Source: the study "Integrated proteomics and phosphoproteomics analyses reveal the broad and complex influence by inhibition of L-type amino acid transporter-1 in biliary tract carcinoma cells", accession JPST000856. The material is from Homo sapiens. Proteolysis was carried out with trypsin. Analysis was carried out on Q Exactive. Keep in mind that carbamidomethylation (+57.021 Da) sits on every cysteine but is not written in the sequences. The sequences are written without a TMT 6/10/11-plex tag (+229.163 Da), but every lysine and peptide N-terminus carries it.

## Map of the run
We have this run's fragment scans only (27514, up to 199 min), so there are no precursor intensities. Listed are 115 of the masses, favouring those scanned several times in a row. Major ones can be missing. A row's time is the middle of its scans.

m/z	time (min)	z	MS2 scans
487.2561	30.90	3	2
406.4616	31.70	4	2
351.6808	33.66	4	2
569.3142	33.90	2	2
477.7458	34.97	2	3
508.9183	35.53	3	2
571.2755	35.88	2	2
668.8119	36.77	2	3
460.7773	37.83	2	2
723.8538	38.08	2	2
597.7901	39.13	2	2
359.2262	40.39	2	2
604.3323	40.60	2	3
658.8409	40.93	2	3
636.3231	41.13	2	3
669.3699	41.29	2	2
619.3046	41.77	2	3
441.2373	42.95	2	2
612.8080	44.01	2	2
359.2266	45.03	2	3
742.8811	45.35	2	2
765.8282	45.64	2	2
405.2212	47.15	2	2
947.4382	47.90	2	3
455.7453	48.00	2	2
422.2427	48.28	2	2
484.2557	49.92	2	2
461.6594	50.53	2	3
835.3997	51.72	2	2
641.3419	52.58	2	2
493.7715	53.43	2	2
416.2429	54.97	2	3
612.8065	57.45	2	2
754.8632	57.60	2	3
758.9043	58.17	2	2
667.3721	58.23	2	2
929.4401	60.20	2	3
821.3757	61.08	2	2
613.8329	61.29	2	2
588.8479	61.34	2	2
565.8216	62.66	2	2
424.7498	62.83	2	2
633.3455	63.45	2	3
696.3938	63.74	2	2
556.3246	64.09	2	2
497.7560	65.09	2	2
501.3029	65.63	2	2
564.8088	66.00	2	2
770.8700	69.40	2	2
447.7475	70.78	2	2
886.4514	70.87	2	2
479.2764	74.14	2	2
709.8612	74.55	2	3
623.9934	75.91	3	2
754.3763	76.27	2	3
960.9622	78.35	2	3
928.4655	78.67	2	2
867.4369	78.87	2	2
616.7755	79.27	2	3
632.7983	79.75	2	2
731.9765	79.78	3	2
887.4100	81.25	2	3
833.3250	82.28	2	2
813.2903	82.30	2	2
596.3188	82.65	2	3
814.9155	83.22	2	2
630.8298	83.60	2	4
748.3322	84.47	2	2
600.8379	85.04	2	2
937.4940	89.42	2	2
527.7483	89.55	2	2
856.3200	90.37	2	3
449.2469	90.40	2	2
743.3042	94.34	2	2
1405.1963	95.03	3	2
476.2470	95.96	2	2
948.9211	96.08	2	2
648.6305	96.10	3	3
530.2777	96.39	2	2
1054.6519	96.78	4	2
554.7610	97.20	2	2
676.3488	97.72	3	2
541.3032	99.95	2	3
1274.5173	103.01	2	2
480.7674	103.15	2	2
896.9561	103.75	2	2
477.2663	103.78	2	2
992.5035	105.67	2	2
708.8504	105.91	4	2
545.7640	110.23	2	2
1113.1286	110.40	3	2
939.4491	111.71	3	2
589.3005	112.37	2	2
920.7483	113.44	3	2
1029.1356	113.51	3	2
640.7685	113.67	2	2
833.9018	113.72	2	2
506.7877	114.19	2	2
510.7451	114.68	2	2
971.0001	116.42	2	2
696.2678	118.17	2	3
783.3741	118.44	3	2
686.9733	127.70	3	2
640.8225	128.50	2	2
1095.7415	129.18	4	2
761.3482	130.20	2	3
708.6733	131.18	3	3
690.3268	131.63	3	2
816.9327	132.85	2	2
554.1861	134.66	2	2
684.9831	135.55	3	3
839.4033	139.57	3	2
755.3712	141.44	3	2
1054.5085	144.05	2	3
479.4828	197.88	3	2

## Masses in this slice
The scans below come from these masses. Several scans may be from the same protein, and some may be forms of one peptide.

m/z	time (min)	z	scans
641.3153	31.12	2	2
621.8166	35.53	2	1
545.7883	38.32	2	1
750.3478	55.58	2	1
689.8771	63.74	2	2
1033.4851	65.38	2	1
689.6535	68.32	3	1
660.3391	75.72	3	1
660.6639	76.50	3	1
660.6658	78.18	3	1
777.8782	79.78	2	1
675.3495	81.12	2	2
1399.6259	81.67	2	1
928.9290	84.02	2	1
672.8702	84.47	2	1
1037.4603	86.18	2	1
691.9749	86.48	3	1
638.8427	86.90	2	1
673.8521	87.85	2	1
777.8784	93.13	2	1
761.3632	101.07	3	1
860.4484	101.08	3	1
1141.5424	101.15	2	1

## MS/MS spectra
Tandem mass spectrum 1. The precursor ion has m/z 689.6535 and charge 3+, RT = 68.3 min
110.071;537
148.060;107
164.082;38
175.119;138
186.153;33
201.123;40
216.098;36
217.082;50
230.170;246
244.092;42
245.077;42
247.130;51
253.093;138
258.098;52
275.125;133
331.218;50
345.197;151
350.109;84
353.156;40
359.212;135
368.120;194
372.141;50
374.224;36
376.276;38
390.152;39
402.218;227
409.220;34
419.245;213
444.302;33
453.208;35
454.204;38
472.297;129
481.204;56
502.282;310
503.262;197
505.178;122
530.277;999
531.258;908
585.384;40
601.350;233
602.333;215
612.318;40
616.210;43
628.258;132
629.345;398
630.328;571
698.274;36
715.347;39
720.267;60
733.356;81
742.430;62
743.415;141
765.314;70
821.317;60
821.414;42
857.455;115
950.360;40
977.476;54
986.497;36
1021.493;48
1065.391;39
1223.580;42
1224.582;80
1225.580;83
Peptide candidates:
1) DGQVIN(deam)ETSQHHDDLE 0.65
2) DGQ(deam)VINETSQHHDDLE 0.30
The site of the modification is ambiguous.
Protein: Vimentin (VIM, P08670)
Marked peaks for the first candidate: b3 at 530.277, immonium H at 110.071, b4 at 629.345, a3 at 502.282, cleaved tag at 230.170, a4 at 601.350, b2 at 402.218, internal HDD at 368.120, b1 at 345.197, y5 at 628.258, internal HHDD at 505.178, b6 at 857.455, y1 at 148.060, y6 at 765.314, b5 at 742.430, internal HDDL at 481.204, b4-NH3 at 612.318, internal SQH at 353.156, internal HHD at 390.152, internal TSQH at 454.204, b7 at 986.497, a2 at 374.224

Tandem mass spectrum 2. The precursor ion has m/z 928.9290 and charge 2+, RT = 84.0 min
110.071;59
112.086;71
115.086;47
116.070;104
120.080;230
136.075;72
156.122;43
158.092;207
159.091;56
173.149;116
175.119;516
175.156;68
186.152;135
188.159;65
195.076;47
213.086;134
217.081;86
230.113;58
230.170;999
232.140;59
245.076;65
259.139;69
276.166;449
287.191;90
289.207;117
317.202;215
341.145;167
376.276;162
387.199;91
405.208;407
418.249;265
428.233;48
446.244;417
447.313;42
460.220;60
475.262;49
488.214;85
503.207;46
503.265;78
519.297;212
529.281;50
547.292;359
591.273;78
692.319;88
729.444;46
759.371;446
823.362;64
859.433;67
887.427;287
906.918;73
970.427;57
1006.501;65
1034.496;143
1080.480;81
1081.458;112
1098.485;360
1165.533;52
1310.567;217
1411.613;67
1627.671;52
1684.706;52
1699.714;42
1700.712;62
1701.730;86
Peptide candidates:
1) SETPDQFMTADETR 0.99
Protein: CD44 antigen (CD44, P16070)
Marked peaks: cleaved tag at 230.170, y1 at 175.119, y2 at 276.166, b5 at 759.371, b2 at 446.244, y3 at 405.208, y9 at 1098.485, b3 at 547.292, b6 at 887.427, a2 at 418.249, immonium F at 120.080, y11 at 1310.567, b1 at 317.202, a3 at 519.297, y1-NH3 at 158.092, internal PDQ at 341.145, b7 at 1034.496, internal PD at 213.086, a1 at 289.207, y9-NH3 at 1081.458, y3-H2O at 387.199, y6 at 692.319, internal DE-CO at 217.081, internal PDQF at 488.214, y9-H2O at 1080.480, y5 at 591.273, immonium R-NH3 at 112.086, y2-NH3 at 259.139, y12 at 1411.613, a6 at 859.433, internal DE at 245.076, a7 at 1006.501, y7 at 823.362, y8 at 970.427, b8 at 1165.533, b3-H2O at 529.281, b2-H2O at 428.233, y4-NH3 at 503.207

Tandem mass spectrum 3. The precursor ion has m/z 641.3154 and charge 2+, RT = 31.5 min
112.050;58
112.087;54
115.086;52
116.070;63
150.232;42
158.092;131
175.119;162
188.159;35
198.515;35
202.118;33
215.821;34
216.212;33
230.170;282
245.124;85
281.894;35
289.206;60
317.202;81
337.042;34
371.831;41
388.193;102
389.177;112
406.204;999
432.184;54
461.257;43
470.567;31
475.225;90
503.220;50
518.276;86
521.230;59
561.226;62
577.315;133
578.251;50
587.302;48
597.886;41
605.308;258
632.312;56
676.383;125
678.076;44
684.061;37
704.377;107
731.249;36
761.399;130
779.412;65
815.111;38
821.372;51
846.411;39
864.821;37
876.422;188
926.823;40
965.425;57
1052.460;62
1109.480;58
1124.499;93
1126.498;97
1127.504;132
Peptide candidates:
1) SGSGSVGN(deam)GSSR 0.99
Protein: Bcl-2-associated transcription factor 1 (BCLAF1, Q9NYF8)
Marked peaks: y4 at 406.204, cleaved tag at 230.170, b5 at 605.308, b8 at 876.422, y1 at 175.119, a5 at 577.315, y1-NH3 at 158.092, b7 at 761.399, a6 at 676.383, y4-NH3 at 389.177, b6 at 704.377, y4-H2O at 388.193, b4 at 518.276, y2-NH3 at 245.124, b1 at 317.202, y6-NH3 at 561.226, a1 at 289.206, y5 at 521.230, y11 at 965.425, precursor-H2O²⁺ at 632.312, immonium R-NH3 at 112.087, y9 at 821.372, y5-H2O at 503.220, y6 at 578.251, b5-H2O at 587.302, b3 at 461.257

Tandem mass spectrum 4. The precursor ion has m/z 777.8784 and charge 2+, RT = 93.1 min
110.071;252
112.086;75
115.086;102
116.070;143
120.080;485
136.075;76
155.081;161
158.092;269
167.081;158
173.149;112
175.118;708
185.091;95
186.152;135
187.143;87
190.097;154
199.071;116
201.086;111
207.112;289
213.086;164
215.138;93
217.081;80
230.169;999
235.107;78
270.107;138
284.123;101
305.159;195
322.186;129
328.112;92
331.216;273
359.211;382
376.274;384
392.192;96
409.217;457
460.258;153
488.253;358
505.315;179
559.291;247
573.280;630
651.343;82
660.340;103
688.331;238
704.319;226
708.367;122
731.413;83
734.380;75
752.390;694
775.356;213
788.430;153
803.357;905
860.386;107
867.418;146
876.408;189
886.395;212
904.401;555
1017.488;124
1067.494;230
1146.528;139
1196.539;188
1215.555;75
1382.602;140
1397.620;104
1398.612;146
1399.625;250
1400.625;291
Peptide candidates:
1) EEAEN(deam)TLQ(deam)SFR 0.99
Protein: Vimentin (VIM, P08670)
Marked peaks: cleaved tag at 230.169, b5 at 803.357, y1 at 175.118, y6 at 752.390, b6 at 904.401, immonium F at 120.080, y3 at 409.217, b1 at 359.211, b2 at 488.253, internal SF-CO at 207.112, a1 at 331.216, y1-NH3 at 158.092, b3 at 559.291, b4 at 688.331, y9 at 1067.494, b6-H2O at 886.395, y2-NH3 at 305.159, a6 at 876.408, y10 at 1196.539, a2 at 460.258, y7 at 867.418, b8 at 1146.528, y2 at 322.186, b7 at 1017.488, internal N(deam)T-H2O at 199.071, internal EA at 201.086, a4 at 660.340, y3-NH3 at 392.192, internal TL at 215.138, internal TL-CO at 187.143, y5 at 651.343, internal N(deam)T at 217.081, internal SF at 235.107, immonium R-NH3 at 112.086, b9-H2O at 1215.555, y6-H2O at 734.380

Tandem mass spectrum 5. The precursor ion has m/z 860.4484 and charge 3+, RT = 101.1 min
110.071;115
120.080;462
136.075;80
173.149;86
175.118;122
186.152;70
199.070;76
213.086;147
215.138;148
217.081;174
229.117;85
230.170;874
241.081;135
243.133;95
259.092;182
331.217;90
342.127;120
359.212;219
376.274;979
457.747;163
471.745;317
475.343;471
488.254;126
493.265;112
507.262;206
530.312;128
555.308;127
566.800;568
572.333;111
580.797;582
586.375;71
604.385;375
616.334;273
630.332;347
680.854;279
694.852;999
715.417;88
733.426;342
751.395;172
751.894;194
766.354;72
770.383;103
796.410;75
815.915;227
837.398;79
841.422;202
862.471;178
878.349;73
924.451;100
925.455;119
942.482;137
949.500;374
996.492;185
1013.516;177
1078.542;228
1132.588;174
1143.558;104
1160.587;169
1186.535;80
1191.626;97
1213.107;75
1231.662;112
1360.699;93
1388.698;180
Peptide candidates:
1) EGRPSGEAFVELESEEEVK 0.99
Protein: Heterogeneous nuclear ribonucleoprotein H2 (HNRNPH2, P55795)
Marked peaks: b11²⁺ at 694.852, y1 at 376.274, cleaved tag at 230.170, b9²⁺ at 580.797, y2 at 475.343, immonium F at 120.080, y3 at 604.385, y6 at 949.500, b10²⁺ at 630.332, y4 at 733.426, b7²⁺ at 471.745, y7 at 1078.542, b13²⁺ at 815.915, b1 at 359.212, b8²⁺ at 507.262, b12²⁺ M+1 at 751.894, b8-NH3 at 996.492, internal EE at 259.092, b11 at 1388.698, y5 at 862.471, b8 at 1013.516, a9 at 1132.588, internal ES at 217.081, b12²⁺ at 751.395, b9 at 1160.587, internal EL-CO at 215.138, b7 at 942.482, internal EE-H2O at 241.081, b3-NH3 at 555.308, b7-NH3 at 925.455, b3 at 572.333, b9-NH3 at 1143.558, y8 at 1191.626, internal EL at 243.133, a11 at 1360.699, a1 at 331.217, y4-H2O at 715.417, internal VE at 229.117, internal ES-H2O at 199.070, b6-NH3 at 796.410, y3-H2O at 586.375

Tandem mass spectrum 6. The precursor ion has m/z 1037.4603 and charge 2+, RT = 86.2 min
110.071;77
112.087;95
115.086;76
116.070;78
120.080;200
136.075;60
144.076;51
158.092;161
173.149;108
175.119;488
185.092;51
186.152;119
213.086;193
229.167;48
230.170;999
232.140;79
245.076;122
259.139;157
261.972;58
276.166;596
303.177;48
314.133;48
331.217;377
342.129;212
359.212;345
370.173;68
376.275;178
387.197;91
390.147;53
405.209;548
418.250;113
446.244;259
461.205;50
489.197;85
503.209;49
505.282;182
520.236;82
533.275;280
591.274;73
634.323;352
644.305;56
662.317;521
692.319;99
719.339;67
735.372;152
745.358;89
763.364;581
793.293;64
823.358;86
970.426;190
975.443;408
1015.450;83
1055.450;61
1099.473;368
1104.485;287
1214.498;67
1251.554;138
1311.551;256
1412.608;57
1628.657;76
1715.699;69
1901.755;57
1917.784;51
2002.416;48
Compared with scan 2, the neutral mass is about 217.06 Da heavier. Shared peaks include that scan's y1, y2, y3, y5, y6, y7 and y8. Shifted by that mass: that scan's b6 to 1104.485 (b8 here), b7 to 1251.554 (b9 here), y12 to 1628.657 (y14 here).
Peptide candidates:
1) ESSETPDQ(deam)FMTADETR 0.99
Protein: CD44 antigen (CD44, P16070)
Marked peaks: cleaved tag at 230.170, y2 at 276.166, b5 at 763.364, y3 at 405.209, b4 at 662.317, y1 at 175.119, b7 at 975.443, a1 at 331.217, y9 at 1099.473, a4 at 634.323, b1 at 359.212, b8 at 1104.485, b3 at 533.275, b2 at 446.244, y11 at 1311.551, internal PDQ(deam) at 342.129, immonium F at 120.080, internal PD at 213.086, y8 at 970.426, a3 at 505.282, y1-NH3 at 158.092, y2-NH3 at 259.139, a5 at 735.372, b9 at 1251.554, internal DQ(deam) at 245.076, a2 at 418.250, y6 at 692.319, immonium R-NH3 at 112.087, y3-H2O at 387.197, b5-H2O at 745.358, y7 at 823.358, internal PDQ(deam)F at 489.197, y4 at 520.236, y14 at 1628.657, y5 at 591.274, y15 at 1715.699, y10 at 1214.498, y12 at 1412.608, b4-H2O at 644.305, internal PD-CO at 185.092, y4-NH3 at 503.209, internal TPD at 314.133

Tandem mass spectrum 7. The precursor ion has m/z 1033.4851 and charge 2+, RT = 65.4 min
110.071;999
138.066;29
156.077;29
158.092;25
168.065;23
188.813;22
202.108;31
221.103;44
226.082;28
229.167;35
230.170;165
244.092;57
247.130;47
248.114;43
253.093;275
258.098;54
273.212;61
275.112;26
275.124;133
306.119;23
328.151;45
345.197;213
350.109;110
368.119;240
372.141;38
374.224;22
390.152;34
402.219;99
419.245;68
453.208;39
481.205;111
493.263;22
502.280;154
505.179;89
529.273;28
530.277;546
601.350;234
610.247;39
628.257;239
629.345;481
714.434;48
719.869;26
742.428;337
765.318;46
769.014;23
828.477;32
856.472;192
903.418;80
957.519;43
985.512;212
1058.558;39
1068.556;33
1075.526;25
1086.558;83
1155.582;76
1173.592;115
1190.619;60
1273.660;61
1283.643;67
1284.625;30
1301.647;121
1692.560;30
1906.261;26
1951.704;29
Peptide candidates:
1) DGQVINETSQHHDDLE 0.99
Protein: Vimentin (VIM, P08670)
Marked peaks: immonium H at 110.071, b3 at 530.277, b4 at 629.345, b5 at 742.428, internal HD at 253.093, internal HDD at 368.119, y5 at 628.257, a4 at 601.350, b1 at 345.197, b7 at 985.512, b6 at 856.472, cleaved tag at 230.170, a3 at 502.280, internal HH at 275.124, b10 at 1301.647, b9 at 1173.592, internal HDDL at 481.205, b2 at 402.219, internal HHDD at 505.179, b8 at 1086.558, b14²⁺ at 903.418, b9-H2O at 1155.582, b10-H2O at 1283.643, a10 at 1273.660, internal NE at 244.092, a5 at 714.434, internal HH-CO at 247.130, y6 at 765.318, a7 at 957.519, y5-H2O at 610.247, internal HHD at 390.152, b8-H2O at 1068.556, a6 at 828.477, b10-NH3 at 1284.625, internal NE-H2O at 226.082, a2 at 374.224

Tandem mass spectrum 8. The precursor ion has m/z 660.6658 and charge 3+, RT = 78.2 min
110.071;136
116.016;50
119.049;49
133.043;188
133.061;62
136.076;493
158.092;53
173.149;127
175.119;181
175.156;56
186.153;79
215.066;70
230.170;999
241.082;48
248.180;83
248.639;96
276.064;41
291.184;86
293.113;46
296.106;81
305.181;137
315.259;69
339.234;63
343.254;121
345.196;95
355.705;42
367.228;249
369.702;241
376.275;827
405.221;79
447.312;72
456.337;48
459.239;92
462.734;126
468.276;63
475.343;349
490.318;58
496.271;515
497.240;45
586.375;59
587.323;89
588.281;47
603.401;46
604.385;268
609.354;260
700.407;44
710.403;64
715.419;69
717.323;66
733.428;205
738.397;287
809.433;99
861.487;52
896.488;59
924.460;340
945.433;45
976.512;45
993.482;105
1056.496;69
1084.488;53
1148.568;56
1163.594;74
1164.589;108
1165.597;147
Peptide candidates:
1) HELQ(deam)AN(deam)CYEEVK 0.99
Protein: Cofilin-1 (CFL1, P23528)
Marked peaks: cleaved tag at 230.170, y1 at 376.275, b2 at 496.271, immonium Y at 136.076, y2 at 475.343, b6 at 924.460, b4 at 738.397, y3 at 604.385, b3 at 609.354, b1 at 367.228, b4²⁺ at 369.702, y4 at 733.428, immonium C(cam) at 133.043, b3²⁺ at 305.181, immonium H at 110.071, b6²⁺ at 462.734, b5 at 809.433, b2²⁺ at 248.639, b5²⁺ at 405.221, y4-H2O at 715.419, a7 at 1056.496, a4 at 710.403, a2 at 468.276, a1 at 339.234, y3-H2O at 586.375, y5 at 896.488, b7 at 1084.488, internal YE at 293.113, internal N(deam)C at 276.064

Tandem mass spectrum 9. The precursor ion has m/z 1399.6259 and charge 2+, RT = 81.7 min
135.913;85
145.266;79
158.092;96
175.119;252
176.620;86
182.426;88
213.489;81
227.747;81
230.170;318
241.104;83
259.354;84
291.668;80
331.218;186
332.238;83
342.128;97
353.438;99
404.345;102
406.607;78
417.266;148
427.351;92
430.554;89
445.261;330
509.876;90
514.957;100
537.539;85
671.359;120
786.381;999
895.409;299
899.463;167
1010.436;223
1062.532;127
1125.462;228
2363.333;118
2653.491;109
Peptide candidates:
1) TNPEDIYPSNPTDDDVSSGSSSER 0.90
Protein: CD44 antigen (CD44, P16070)
Marked peaks: b5 at 786.381, b2 at 445.261, cleaved tag at 230.170, y9 at 895.409, y1 at 175.119, y11 at 1125.462, y10 at 1010.436, b1 at 331.218, b6 at 899.463, a2 at 417.266, b7 at 1062.532, b4 at 671.359, internal PED at 342.128, y1-NH3 at 158.092

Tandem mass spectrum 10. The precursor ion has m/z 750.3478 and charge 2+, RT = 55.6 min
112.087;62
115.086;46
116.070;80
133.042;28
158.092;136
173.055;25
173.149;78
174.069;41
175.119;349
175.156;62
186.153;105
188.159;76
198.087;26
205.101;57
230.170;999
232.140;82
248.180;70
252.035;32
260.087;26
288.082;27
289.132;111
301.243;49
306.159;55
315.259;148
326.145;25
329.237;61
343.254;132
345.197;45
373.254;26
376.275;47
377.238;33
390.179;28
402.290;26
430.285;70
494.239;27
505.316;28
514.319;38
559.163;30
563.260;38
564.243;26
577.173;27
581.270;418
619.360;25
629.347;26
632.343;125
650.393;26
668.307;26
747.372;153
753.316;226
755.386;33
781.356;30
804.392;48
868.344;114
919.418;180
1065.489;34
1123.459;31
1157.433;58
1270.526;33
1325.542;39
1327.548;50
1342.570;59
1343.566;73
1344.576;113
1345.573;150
Peptide candidates:
1) LSSDDGDSSTMR 0.99
Protein: Nipped-B-like protein (NIPBL, Q6KC79)
Marked peaks: cleaved tag at 230.170, y5 at 581.270, y1 at 175.119, y7 at 753.316, b7 at 919.418, b5 at 747.372, a1 at 315.259, y1-NH3 at 158.092, b1 at 343.254, b4 at 632.343, y8 at 868.344, y2-NH3 at 289.132, b2 at 430.285, immonium R-NH3 at 112.087, y11 at 1157.433, y2 at 306.159, b6 at 804.392, y5-H2O at 563.260, y3-NH3 at 390.179, internal DDG at 288.082, y4 at 494.239, a2 at 402.290, internal GDS at 260.087, y5-NH3 at 564.243, internal DG at 173.055

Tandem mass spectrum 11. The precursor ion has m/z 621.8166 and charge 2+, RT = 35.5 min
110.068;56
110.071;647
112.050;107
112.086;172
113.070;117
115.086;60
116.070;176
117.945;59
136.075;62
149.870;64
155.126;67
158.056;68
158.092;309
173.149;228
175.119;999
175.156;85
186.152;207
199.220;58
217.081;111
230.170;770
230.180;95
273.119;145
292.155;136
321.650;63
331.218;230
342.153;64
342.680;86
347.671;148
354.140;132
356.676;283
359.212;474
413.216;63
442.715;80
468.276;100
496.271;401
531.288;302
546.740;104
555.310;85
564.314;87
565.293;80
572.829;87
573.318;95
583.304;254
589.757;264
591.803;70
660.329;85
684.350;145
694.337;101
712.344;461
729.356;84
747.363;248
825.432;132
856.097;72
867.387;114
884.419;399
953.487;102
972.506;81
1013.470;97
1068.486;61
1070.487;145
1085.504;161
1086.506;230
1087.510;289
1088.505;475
Peptide candidates:
1) EHSELQDR 0.99
Protein: B-cell receptor-associated protein 29 (BCAP29, Q9UHQ4)
Marked peaks: y1 at 175.119, cleaved tag at 230.170, immonium H at 110.071, b1 at 359.212, b4 at 712.344, b2 at 496.271, y7 at 884.419, y1-NH3 at 158.092, y4 at 531.288, b4²⁺ at 356.676, b3 at 583.304, y6 at 747.363, a1 at 331.218, immonium R-NH3 at 112.086, b4-H2O²⁺ at 347.671, a4 at 684.350, y2-NH3 at 273.119, b5 at 825.432, internal HSE at 354.140, y7-NH3 at 867.387, internal SE at 217.081, b6 at 953.487, b4-H2O at 694.337, a2 at 468.276, y5 at 660.329, a3 at 555.310, y6-H2O at 729.356, y7²⁺ at 442.715, b3-H2O at 565.293, b5²⁺ at 413.216

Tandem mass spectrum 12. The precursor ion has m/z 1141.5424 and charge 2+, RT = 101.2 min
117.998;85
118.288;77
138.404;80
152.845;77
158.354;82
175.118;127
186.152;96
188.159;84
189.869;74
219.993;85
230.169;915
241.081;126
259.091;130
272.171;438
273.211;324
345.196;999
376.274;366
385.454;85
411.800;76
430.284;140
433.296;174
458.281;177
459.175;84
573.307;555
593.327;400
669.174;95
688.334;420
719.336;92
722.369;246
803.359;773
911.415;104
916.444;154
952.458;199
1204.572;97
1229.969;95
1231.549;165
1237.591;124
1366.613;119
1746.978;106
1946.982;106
Peptide candidates:
1) DIDDDLEGEVTEECGK 0.99
Protein: Poly(U)-binding-splicing factor PUF60 (PUF60, Q9UHX1)
Marked peaks: b1 at 345.196, cleaved tag at 230.169, b5 at 803.359, b3 at 573.307, b4 at 688.334, y3 at 593.327, y1 at 376.274, y4 at 722.369, y6 at 952.458, b2 at 458.281, y2 at 433.296, b9 at 1231.549, b6 at 916.444, a2 at 430.284, internal EE at 259.091, internal EE-H2O at 241.081, y9 at 1237.591

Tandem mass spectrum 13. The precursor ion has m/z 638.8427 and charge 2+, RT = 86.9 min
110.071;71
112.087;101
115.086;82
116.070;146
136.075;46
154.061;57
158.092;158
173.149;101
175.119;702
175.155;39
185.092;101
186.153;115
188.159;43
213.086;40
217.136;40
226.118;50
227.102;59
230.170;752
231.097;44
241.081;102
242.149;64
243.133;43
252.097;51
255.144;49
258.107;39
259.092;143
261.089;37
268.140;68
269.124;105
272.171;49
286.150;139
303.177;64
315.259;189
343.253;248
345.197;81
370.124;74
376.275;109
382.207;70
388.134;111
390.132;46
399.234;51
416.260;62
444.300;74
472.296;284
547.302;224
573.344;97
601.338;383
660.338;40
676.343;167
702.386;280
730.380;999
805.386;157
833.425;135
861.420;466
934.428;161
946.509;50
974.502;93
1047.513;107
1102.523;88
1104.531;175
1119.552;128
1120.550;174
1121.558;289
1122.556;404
Peptide candidates:
1) LQ(deam)EEMLQR 0.99
Protein: Vimentin (VIM, P08670)
Marked peaks: b4 at 730.380, cleaved tag at 230.170, y1 at 175.119, b5 at 861.420, b3 at 601.338, b2 at 472.296, a4 at 702.386, b1 at 343.253, y4 at 547.302, a1 at 315.259, y5 at 676.343, y7 at 934.428, y1-NH3 at 158.092, y6 at 805.386, internal Q(deam)E at 259.092, y2-NH3 at 286.150, a5 at 833.425, internal Q(deam)EE at 388.134, internal Q(deam)E-H2O at 241.081, immonium R-NH3 at 112.087, a3 at 573.344, b6 at 974.502, a2 at 444.300, internal Q(deam)EE-H2O at 370.124, internal LQ at 242.149, y2 at 303.177, y3 at 416.260, y3-NH3 at 399.234, a6 at 946.509, internal EEM at 390.132, internal Q(deam)E-CO at 231.097, internal EM at 261.089

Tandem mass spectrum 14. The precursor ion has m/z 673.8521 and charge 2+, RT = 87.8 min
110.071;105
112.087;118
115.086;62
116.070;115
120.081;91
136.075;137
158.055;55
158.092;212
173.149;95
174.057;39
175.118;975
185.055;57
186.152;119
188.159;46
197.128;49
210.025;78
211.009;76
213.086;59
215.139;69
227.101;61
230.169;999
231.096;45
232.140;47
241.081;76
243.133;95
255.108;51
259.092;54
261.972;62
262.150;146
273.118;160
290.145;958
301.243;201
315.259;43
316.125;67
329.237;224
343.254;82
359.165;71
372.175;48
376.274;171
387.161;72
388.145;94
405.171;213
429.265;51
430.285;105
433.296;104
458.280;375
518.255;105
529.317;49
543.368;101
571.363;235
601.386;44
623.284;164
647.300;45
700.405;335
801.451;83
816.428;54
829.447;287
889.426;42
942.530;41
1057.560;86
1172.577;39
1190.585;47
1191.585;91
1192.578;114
Peptide candidates:
1) VELQ(deam)ELN(deam)DR 0.99
Protein: Vimentin (VIM, P08670) (or a close relative)
Marked peaks: cleaved tag at 230.169, y1 at 175.118, y2 at 290.145, b2 at 458.280, b4 at 700.405, b5 at 829.447, b3 at 571.363, b1 at 329.237, y3 at 405.171, y1-NH3 at 158.092, a1 at 301.243, y2-NH3 at 273.118, immonium R-NH3 at 112.087, a2 at 430.285, y4 at 518.255, a3 at 543.368, internal EL at 243.133, y3-NH3 at 388.145, b7 at 1057.560, a5 at 801.451, internal Q(deam)E-H2O at 241.081, y3-H2O at 387.161, internal EL-CO at 215.139, internal Q(deam)E at 259.092, internal ELQ(deam) at 372.175, internal Q(deam)E-CO at 231.096, y5 at 647.300, y7 at 889.426, b6 at 942.530, b8 at 1172.577

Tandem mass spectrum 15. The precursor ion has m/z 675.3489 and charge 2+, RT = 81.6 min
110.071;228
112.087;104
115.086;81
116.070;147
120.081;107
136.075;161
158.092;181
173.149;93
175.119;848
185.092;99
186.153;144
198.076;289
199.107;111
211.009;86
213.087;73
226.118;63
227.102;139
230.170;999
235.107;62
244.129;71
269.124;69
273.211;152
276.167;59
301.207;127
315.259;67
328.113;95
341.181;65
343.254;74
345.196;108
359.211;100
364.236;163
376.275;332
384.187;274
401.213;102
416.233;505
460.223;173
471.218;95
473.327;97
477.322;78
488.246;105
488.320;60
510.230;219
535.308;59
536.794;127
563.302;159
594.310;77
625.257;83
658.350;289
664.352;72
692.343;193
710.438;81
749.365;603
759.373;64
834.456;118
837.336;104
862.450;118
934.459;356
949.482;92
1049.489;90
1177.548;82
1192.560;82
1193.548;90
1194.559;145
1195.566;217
Peptide candidates:
1) ADFQ(deam)GISPER 0.99
Protein: Dolichyl-diphosphooligosaccharide--protein glycosyltransferase subunit DAD1 (DAD1, P61803)
Marked peaks: cleaved tag at 230.170, y1 at 175.119, b5 at 749.365, b2 at 416.233, y8 at 934.459, y6 at 658.350, y3-NH3 at 384.187, b4 at 692.343, y1-NH3 at 158.092, b3 at 563.302, a1 at 273.211, internal PE at 227.102, b1 at 301.207, b6 at 862.450, a6 at 834.456, internal PE-CO at 199.107, immonium F at 120.081, y4 at 488.246, immonium R-NH3 at 112.087, y3 at 401.213, internal SP at 185.092, y4-NH3 at 471.218, b7 at 949.482, y9 at 1049.489, a4 at 664.352, a3 at 535.308

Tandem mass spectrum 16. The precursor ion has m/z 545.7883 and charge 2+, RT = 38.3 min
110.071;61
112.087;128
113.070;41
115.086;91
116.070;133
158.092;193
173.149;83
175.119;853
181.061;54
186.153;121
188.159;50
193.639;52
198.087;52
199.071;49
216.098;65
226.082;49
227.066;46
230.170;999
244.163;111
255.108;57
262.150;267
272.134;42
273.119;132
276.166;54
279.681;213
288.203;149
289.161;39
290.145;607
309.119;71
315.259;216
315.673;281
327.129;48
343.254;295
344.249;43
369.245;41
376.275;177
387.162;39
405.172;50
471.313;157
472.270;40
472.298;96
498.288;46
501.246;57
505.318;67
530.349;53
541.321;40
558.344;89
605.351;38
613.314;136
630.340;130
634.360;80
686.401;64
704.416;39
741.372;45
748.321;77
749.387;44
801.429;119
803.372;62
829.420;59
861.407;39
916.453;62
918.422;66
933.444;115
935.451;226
Peptide candidates:
1) IQSQN(deam)DR 0.99
Protein: Leucine--tRNA ligase, cytoplasmic (LARS1, Q9P2J5)
Marked peaks: cleaved tag at 230.170, y1 at 175.119, y2 at 290.145, b1 at 343.254, a1 at 315.259, y1-NH3 at 158.092, b2 at 471.313, y2-NH3 at 273.119, immonium R-NH3 at 112.087, b5 at 801.429, b3 at 558.344, y6 at 748.321, b4 at 686.401, b6 at 916.453, a3 at 530.349, y3 at 405.172, y2-H2O at 272.134, b3-NH3 at 541.321, y3-H2O at 387.162

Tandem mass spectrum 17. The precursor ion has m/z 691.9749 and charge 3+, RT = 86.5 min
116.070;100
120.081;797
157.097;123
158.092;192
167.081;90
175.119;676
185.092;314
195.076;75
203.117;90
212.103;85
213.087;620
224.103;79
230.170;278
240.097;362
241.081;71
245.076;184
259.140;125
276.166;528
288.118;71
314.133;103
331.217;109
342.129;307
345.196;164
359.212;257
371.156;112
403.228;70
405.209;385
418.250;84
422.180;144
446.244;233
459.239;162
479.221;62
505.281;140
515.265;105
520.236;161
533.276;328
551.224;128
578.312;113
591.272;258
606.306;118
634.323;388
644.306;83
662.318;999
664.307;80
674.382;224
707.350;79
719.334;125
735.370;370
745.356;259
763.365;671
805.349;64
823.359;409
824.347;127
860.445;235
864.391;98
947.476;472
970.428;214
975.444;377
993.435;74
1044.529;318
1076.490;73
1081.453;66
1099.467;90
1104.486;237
The same neutral mass as scan 6, in a different charge state and at about the same time. The peaks in common include that scan's y1, y2, y3, y4, y5, y7, y8 and y9.
Peptide candidates:
1) ESSETPDQ(deam)FMTADETR 0.99
Protein: CD44 antigen (CD44, P16070)
Marked peaks: b4 at 662.318, immonium F at 120.081, y1 at 175.119, b5 at 763.365, internal PD at 213.087, y2 at 276.166, y7 at 823.359, a4 at 634.323, y3 at 405.209, b7 at 975.444, a5 at 735.370, b3 at 533.276, internal PD-CO at 185.092, internal PDQ(deam) at 342.129, cleaved tag at 230.170, b5-H2O at 745.356, y5 at 591.272, b1 at 359.212, b8 at 1104.486, b2 at 446.244, y8 at 970.428, y1-NH3 at 158.092, internal DQ(deam) at 245.076, y4 at 520.236, a3 at 505.281, y2-NH3 at 259.140, a1 at 331.217, b3-H2O at 515.265, internal TPD at 314.133, y9 at 1099.467, a2 at 418.250, b4-H2O at 644.306, a8 at 1076.490, internal TAD at 288.118, y9-H2O at 1081.453, y7-H2O at 805.349

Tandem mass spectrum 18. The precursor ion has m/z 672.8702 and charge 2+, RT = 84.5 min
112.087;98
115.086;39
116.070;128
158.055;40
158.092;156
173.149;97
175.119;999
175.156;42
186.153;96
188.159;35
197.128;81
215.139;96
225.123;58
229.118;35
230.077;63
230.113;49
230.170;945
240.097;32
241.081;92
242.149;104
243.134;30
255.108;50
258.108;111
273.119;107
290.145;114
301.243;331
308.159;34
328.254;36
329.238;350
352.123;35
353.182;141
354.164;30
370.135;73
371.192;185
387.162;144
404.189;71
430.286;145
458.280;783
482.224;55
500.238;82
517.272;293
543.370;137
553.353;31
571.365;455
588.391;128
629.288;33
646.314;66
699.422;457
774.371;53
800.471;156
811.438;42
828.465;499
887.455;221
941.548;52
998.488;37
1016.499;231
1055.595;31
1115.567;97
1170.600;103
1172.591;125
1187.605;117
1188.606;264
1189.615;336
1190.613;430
Compared with scan 14, this peptide measures about 1.96 Da lighter. Recurring here: scan 14's b1, b2, b3, y1 and y2. Shifted by that mass: that scan's b7 to 1055.595, y7 to 887.455.
Peptide candidates:
1) VELQELNDR 0.99
Protein: Vimentin (VIM, P08670) (or a close relative)
Marked peaks: y1 at 175.119, cleaved tag at 230.170, b2 at 458.280, b5 at 828.465, b4 at 699.422, b3 at 571.365, b1 at 329.238, a1 at 301.243, y4 at 517.272, y8 at 1016.499, y7 at 887.455, internal ELQ at 371.192, a5 at 800.471, y1-NH3 at 158.092, a2 at 430.286, y3-NH3 at 387.162, internal ELQ-H2O at 353.182, a3 at 543.370, y2 at 290.145, internal QE at 258.108, y2-NH3 at 273.119, internal LQ at 242.149, immonium R-NH3 at 112.087, internal EL-CO at 215.139, internal ELQE at 500.238, y3 at 404.189, y5 at 646.314, internal ND at 230.077, internal EL-H2O at 225.123, y6 at 774.371, b6 at 941.548, internal QE-CO at 230.113, b5-NH3 at 811.438, y8-H2O at 998.488, y5-NH3 at 629.288, internal QE-H2O at 240.097, b3-H2O at 553.353, b7 at 1055.595, internal EL at 243.134

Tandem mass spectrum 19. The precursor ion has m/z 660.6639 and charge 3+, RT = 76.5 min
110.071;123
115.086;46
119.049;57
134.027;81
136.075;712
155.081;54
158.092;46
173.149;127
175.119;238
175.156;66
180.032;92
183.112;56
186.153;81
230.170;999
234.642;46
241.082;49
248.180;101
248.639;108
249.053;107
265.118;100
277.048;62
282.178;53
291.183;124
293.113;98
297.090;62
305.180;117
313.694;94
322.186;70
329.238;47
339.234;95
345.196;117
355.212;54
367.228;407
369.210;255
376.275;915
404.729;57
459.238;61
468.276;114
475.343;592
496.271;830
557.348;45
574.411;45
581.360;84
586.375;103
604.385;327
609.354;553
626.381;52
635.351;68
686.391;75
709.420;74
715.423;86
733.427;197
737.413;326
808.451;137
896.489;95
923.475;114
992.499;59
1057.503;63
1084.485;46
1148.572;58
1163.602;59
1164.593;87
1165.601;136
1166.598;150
Peptide candidates:
1) HELQAN(deam)CYEEVK picked at isotope +1 0.70
Protein: Cofilin-1 (CFL1, P23528), if the peptide is right
Marked peaks: cleaved tag at 230.170, y1 at 376.275, b2 at 496.271, immonium Y at 136.075, y2 at 475.343, b3 at 609.354, b1 at 367.228, y3 at 604.385, b4 at 737.413, b4²⁺ at 369.210, y4 at 733.427, b5 at 808.451, immonium H at 110.071, b3²⁺ at 305.180, a2 at 468.276, b6 at 923.475, b2²⁺ at 248.639, y3-H2O at 586.375, internal YE-CO at 265.118, internal YE at 293.113, y5 at 896.489, a1 at 339.234, y4-H2O at 715.423, a3 at 581.360, a4 at 709.420, b5²⁺ at 404.729

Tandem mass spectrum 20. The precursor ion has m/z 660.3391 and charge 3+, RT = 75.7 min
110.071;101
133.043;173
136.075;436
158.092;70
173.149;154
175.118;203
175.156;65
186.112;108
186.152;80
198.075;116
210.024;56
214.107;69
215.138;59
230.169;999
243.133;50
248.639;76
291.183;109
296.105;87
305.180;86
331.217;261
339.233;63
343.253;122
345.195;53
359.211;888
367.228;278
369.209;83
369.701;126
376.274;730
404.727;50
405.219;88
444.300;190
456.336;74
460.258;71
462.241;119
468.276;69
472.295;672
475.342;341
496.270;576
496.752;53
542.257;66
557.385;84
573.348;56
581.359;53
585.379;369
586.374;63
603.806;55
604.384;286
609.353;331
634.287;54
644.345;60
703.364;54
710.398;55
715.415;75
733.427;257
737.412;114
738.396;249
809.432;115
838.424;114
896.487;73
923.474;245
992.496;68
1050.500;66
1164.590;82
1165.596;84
Relative to scan 8, this peptide measures about 0.98 Da lighter. The peaks in common include scan 8's b4²⁺, b5, b5²⁺, y1, y2, y3, y4 and y5. Shifted by that mass, divided by the ion's charge: that scan's b6 to 923.474, b6²⁺ to 462.241.
Peptide candidates:
1) HELQ(deam)ANCYEEVK 0.95
Protein: Cofilin-1 (CFL1, P23528)
Marked peaks: cleaved tag at 230.169, y1 at 376.274, b2 at 496.270, immonium Y at 136.075, y2 at 475.342, b3 at 609.353, y3 at 604.384, b1 at 367.228, y4 at 733.427, b4 at 738.396, b6 at 923.474, immonium C(cam) at 133.043, b4²⁺ at 369.701, b6²⁺ at 462.241, b5 at 809.432, immonium H at 110.071, b5²⁺ at 405.219, b3²⁺ at 305.180, b2²⁺ at 248.639, y4-H2O at 715.415, y5 at 896.487, a2 at 468.276, b7²⁺ at 542.257, a1 at 339.233, y3-H2O at 586.374, internal EL-CO at 215.138, a4 at 710.398, a3 at 581.359, internal EL at 243.133

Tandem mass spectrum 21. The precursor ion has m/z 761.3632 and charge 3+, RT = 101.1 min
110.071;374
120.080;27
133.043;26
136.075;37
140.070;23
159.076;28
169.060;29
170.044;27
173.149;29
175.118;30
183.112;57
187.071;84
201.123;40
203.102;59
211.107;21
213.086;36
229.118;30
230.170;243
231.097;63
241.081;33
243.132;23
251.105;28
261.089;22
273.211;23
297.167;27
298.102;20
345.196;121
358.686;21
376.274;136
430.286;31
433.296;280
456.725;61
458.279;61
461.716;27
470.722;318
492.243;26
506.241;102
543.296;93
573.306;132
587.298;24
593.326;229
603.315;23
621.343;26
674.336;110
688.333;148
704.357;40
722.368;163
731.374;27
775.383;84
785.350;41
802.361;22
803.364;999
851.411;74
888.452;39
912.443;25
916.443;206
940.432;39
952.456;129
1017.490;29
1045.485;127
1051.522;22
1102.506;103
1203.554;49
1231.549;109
Same neutral mass as scan 12, at another charge and at about the same time. Shared peaks include scan 12's b5, b6, b9, y1, y2, y3, y4 and y6.
Peptide candidates:
1) DIDDDLEGEVTEECGK 0.99
Protein: Poly(U)-binding-splicing factor PUF60 (PUF60, Q9UHX1)
Marked peaks: b5 at 803.364, y2 at 433.296, cleaved tag at 230.170, y3 at 593.326, b6 at 916.443, y4 at 722.368, b4 at 688.333, y1 at 376.274, b3 at 573.306, y6 at 952.456, b7 at 1045.485, b1 at 345.196, b9 at 1231.549, b8 at 1102.506, internal EG at 187.071, y5 at 851.411, internal TE at 231.097, b2 at 458.279, internal TE-CO at 203.102, internal VT-H2O at 183.112, a9 at 1203.554, b5-H2O at 785.350, internal VT at 201.123, y4-H2O at 704.357, a6 at 888.452, internal TE-H2O at 213.086, a2 at 430.286, internal ID at 229.118, a7 at 1017.490, internal EG-H2O at 169.060, internal EG-CO at 159.076, y3²⁺ at 297.167, immonium C(cam) at 133.043, internal LE at 243.132, y7 at 1051.522

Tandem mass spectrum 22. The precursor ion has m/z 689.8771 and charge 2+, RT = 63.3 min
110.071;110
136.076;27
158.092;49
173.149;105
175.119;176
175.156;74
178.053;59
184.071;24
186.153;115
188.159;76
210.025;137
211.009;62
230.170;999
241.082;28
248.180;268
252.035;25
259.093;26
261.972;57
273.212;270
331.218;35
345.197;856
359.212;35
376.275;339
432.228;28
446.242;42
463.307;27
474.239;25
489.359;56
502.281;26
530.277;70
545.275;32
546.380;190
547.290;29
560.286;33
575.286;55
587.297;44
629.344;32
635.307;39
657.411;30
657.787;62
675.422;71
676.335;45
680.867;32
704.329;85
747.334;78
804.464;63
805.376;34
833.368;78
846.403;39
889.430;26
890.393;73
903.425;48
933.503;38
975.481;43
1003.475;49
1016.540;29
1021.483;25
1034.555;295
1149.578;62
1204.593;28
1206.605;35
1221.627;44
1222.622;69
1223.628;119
Peptide candidates:
1) N(deam)TEEEGLK 0.99
Protein: Bcl-2-associated transcription factor 1 (BCLAF1, Q9NYF8)
Marked peaks: cleaved tag at 230.170, b1 at 345.197, y1 at 376.275, y7 at 1034.555, y3 at 546.380, b4 at 704.329, b5 at 833.368, b6 at 890.393, y4 at 675.422, y5 at 804.464, y2 at 489.359, b3 at 575.286, b7 at 1003.475, a4 at 676.335, a7 at 975.481, b2 at 446.242, y6 at 933.503, a5 at 805.376, precursor-H2O²⁺ at 680.867, y4-H2O at 657.411, a3 at 547.290, y7-H2O at 1016.540

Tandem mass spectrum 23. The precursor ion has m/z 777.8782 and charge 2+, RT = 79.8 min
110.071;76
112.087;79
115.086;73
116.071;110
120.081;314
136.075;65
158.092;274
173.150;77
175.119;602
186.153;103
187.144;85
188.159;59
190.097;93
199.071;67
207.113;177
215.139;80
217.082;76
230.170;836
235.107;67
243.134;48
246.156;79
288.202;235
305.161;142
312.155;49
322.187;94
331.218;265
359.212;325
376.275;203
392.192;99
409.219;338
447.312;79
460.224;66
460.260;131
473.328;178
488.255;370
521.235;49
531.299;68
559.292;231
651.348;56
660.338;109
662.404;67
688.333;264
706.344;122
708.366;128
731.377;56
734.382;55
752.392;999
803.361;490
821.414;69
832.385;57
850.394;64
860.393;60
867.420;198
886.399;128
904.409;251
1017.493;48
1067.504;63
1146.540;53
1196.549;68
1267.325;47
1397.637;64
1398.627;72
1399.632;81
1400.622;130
The same precursor as scan 4, but 13 min earlier. Recurring here: scan 4's y1, y2, y3, y5, y6, y7, y9 and y10.
Peptide candidates:
1) EEAEN(deam)TLQ(deam)SFR 0.99
Protein: Vimentin (VIM, P08670)
Marked peaks: y6 at 752.392, cleaved tag at 230.170, y1 at 175.119, b5 at 803.361, b2 at 488.255, y3 at 409.219, b1 at 359.212, immonium F at 120.081, y1-NH3 at 158.092, a1 at 331.218, b4 at 688.333, b6 at 904.409, b3 at 559.292, y7 at 867.420, internal SF-CO at 207.113, y2-NH3 at 305.161, a2 at 460.260, b6-H2O at 886.399, a4 at 660.338, y3-NH3 at 392.192, y2 at 322.187, internal TL-CO at 187.144, internal TL at 215.139, immonium R-NH3 at 112.087, internal N(deam)T at 217.082, a3 at 531.299, y10 at 1196.549, internal N(deam)T-H2O at 199.071, internal SF at 235.107, y7-NH3 at 850.394, y9 at 1067.504, y5 at 651.348, y6-H2O at 734.382, b8 at 1146.540, y4-NH3 at 521.235, b7 at 1017.493, internal LQ(deam) at 243.134

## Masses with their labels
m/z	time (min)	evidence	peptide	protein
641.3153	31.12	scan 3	SGSGSVGN(deam)GSSR	BCLAF1
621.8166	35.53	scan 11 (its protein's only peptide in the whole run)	EHSELQDR	BCAP29 (rests on one peptide)
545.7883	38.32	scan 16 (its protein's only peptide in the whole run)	IQSQN(deam)DR	LARS1 (rests on one peptide)
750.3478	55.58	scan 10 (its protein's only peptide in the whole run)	LSSDDGDSSTMR	NIPBL (rests on one peptide)
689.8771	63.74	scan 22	N(deam)TEEEGLK	BCLAF1
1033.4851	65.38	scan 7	DGQVINETSQHHDDLE	VIM
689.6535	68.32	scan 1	DGQVIN(deam)ETSQHHDDLE (site uncertain)	VIM
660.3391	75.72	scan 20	HELQ(deam)ANCYEEVK	CFL1
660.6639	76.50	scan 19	HELQAN(deam)CYEEVK picked at isotope +1 (uncertain)	CFL1, if the peptide is right
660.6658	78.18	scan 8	HELQ(deam)AN(deam)CYEEVK	CFL1
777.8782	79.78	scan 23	EEAEN(deam)TLQ(deam)SFR	VIM
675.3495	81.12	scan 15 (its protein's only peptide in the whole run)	ADFQ(deam)GISPER	DAD1 (rests on one peptide)
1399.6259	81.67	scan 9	TNPEDIYPSNPTDDDVSSGSSSER	CD44
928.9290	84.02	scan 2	SETPDQFMTADETR	CD44
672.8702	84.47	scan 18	VELQELNDR	VIM (or a close relative)
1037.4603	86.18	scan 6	ESSETPDQ(deam)FMTADETR	CD44
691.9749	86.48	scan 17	ESSETPDQ(deam)FMTADETR	CD44
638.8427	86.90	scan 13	LQ(deam)EEMLQR	VIM
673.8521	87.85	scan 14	VELQ(deam)ELN(deam)DR	VIM (or a close relative)
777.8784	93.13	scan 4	EEAEN(deam)TLQ(deam)SFR	VIM
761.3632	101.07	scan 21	DIDDDLEGEVTEECGK	PUF60
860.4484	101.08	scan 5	EGRPSGEAFVELESEEEVK	HNRNPH2
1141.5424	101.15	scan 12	DIDDDLEGEVTEECGK	PUF60

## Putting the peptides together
- Scans 1, 4, 7, 13, 14, 18 and 23: 4 peptides of Vimentin (VIM, P08670). These scans cover residues 105-113, 189-207 and 451-466 of its 466 residues. 1 of the peptides could also come from a close relative.
- Scans 2, 6, 9 and 17: 3 peptides of CD44 antigen (CD44, P16070). These scans cover residues 163-186 and 716-731 of its 742 residues.
- Scans 3 and 22: 2 peptides of Bcl-2-associated transcription factor 1 (BCLAF1, Q9NYF8). These scans cover residues 272-283 and 430-437 of its 920 residues.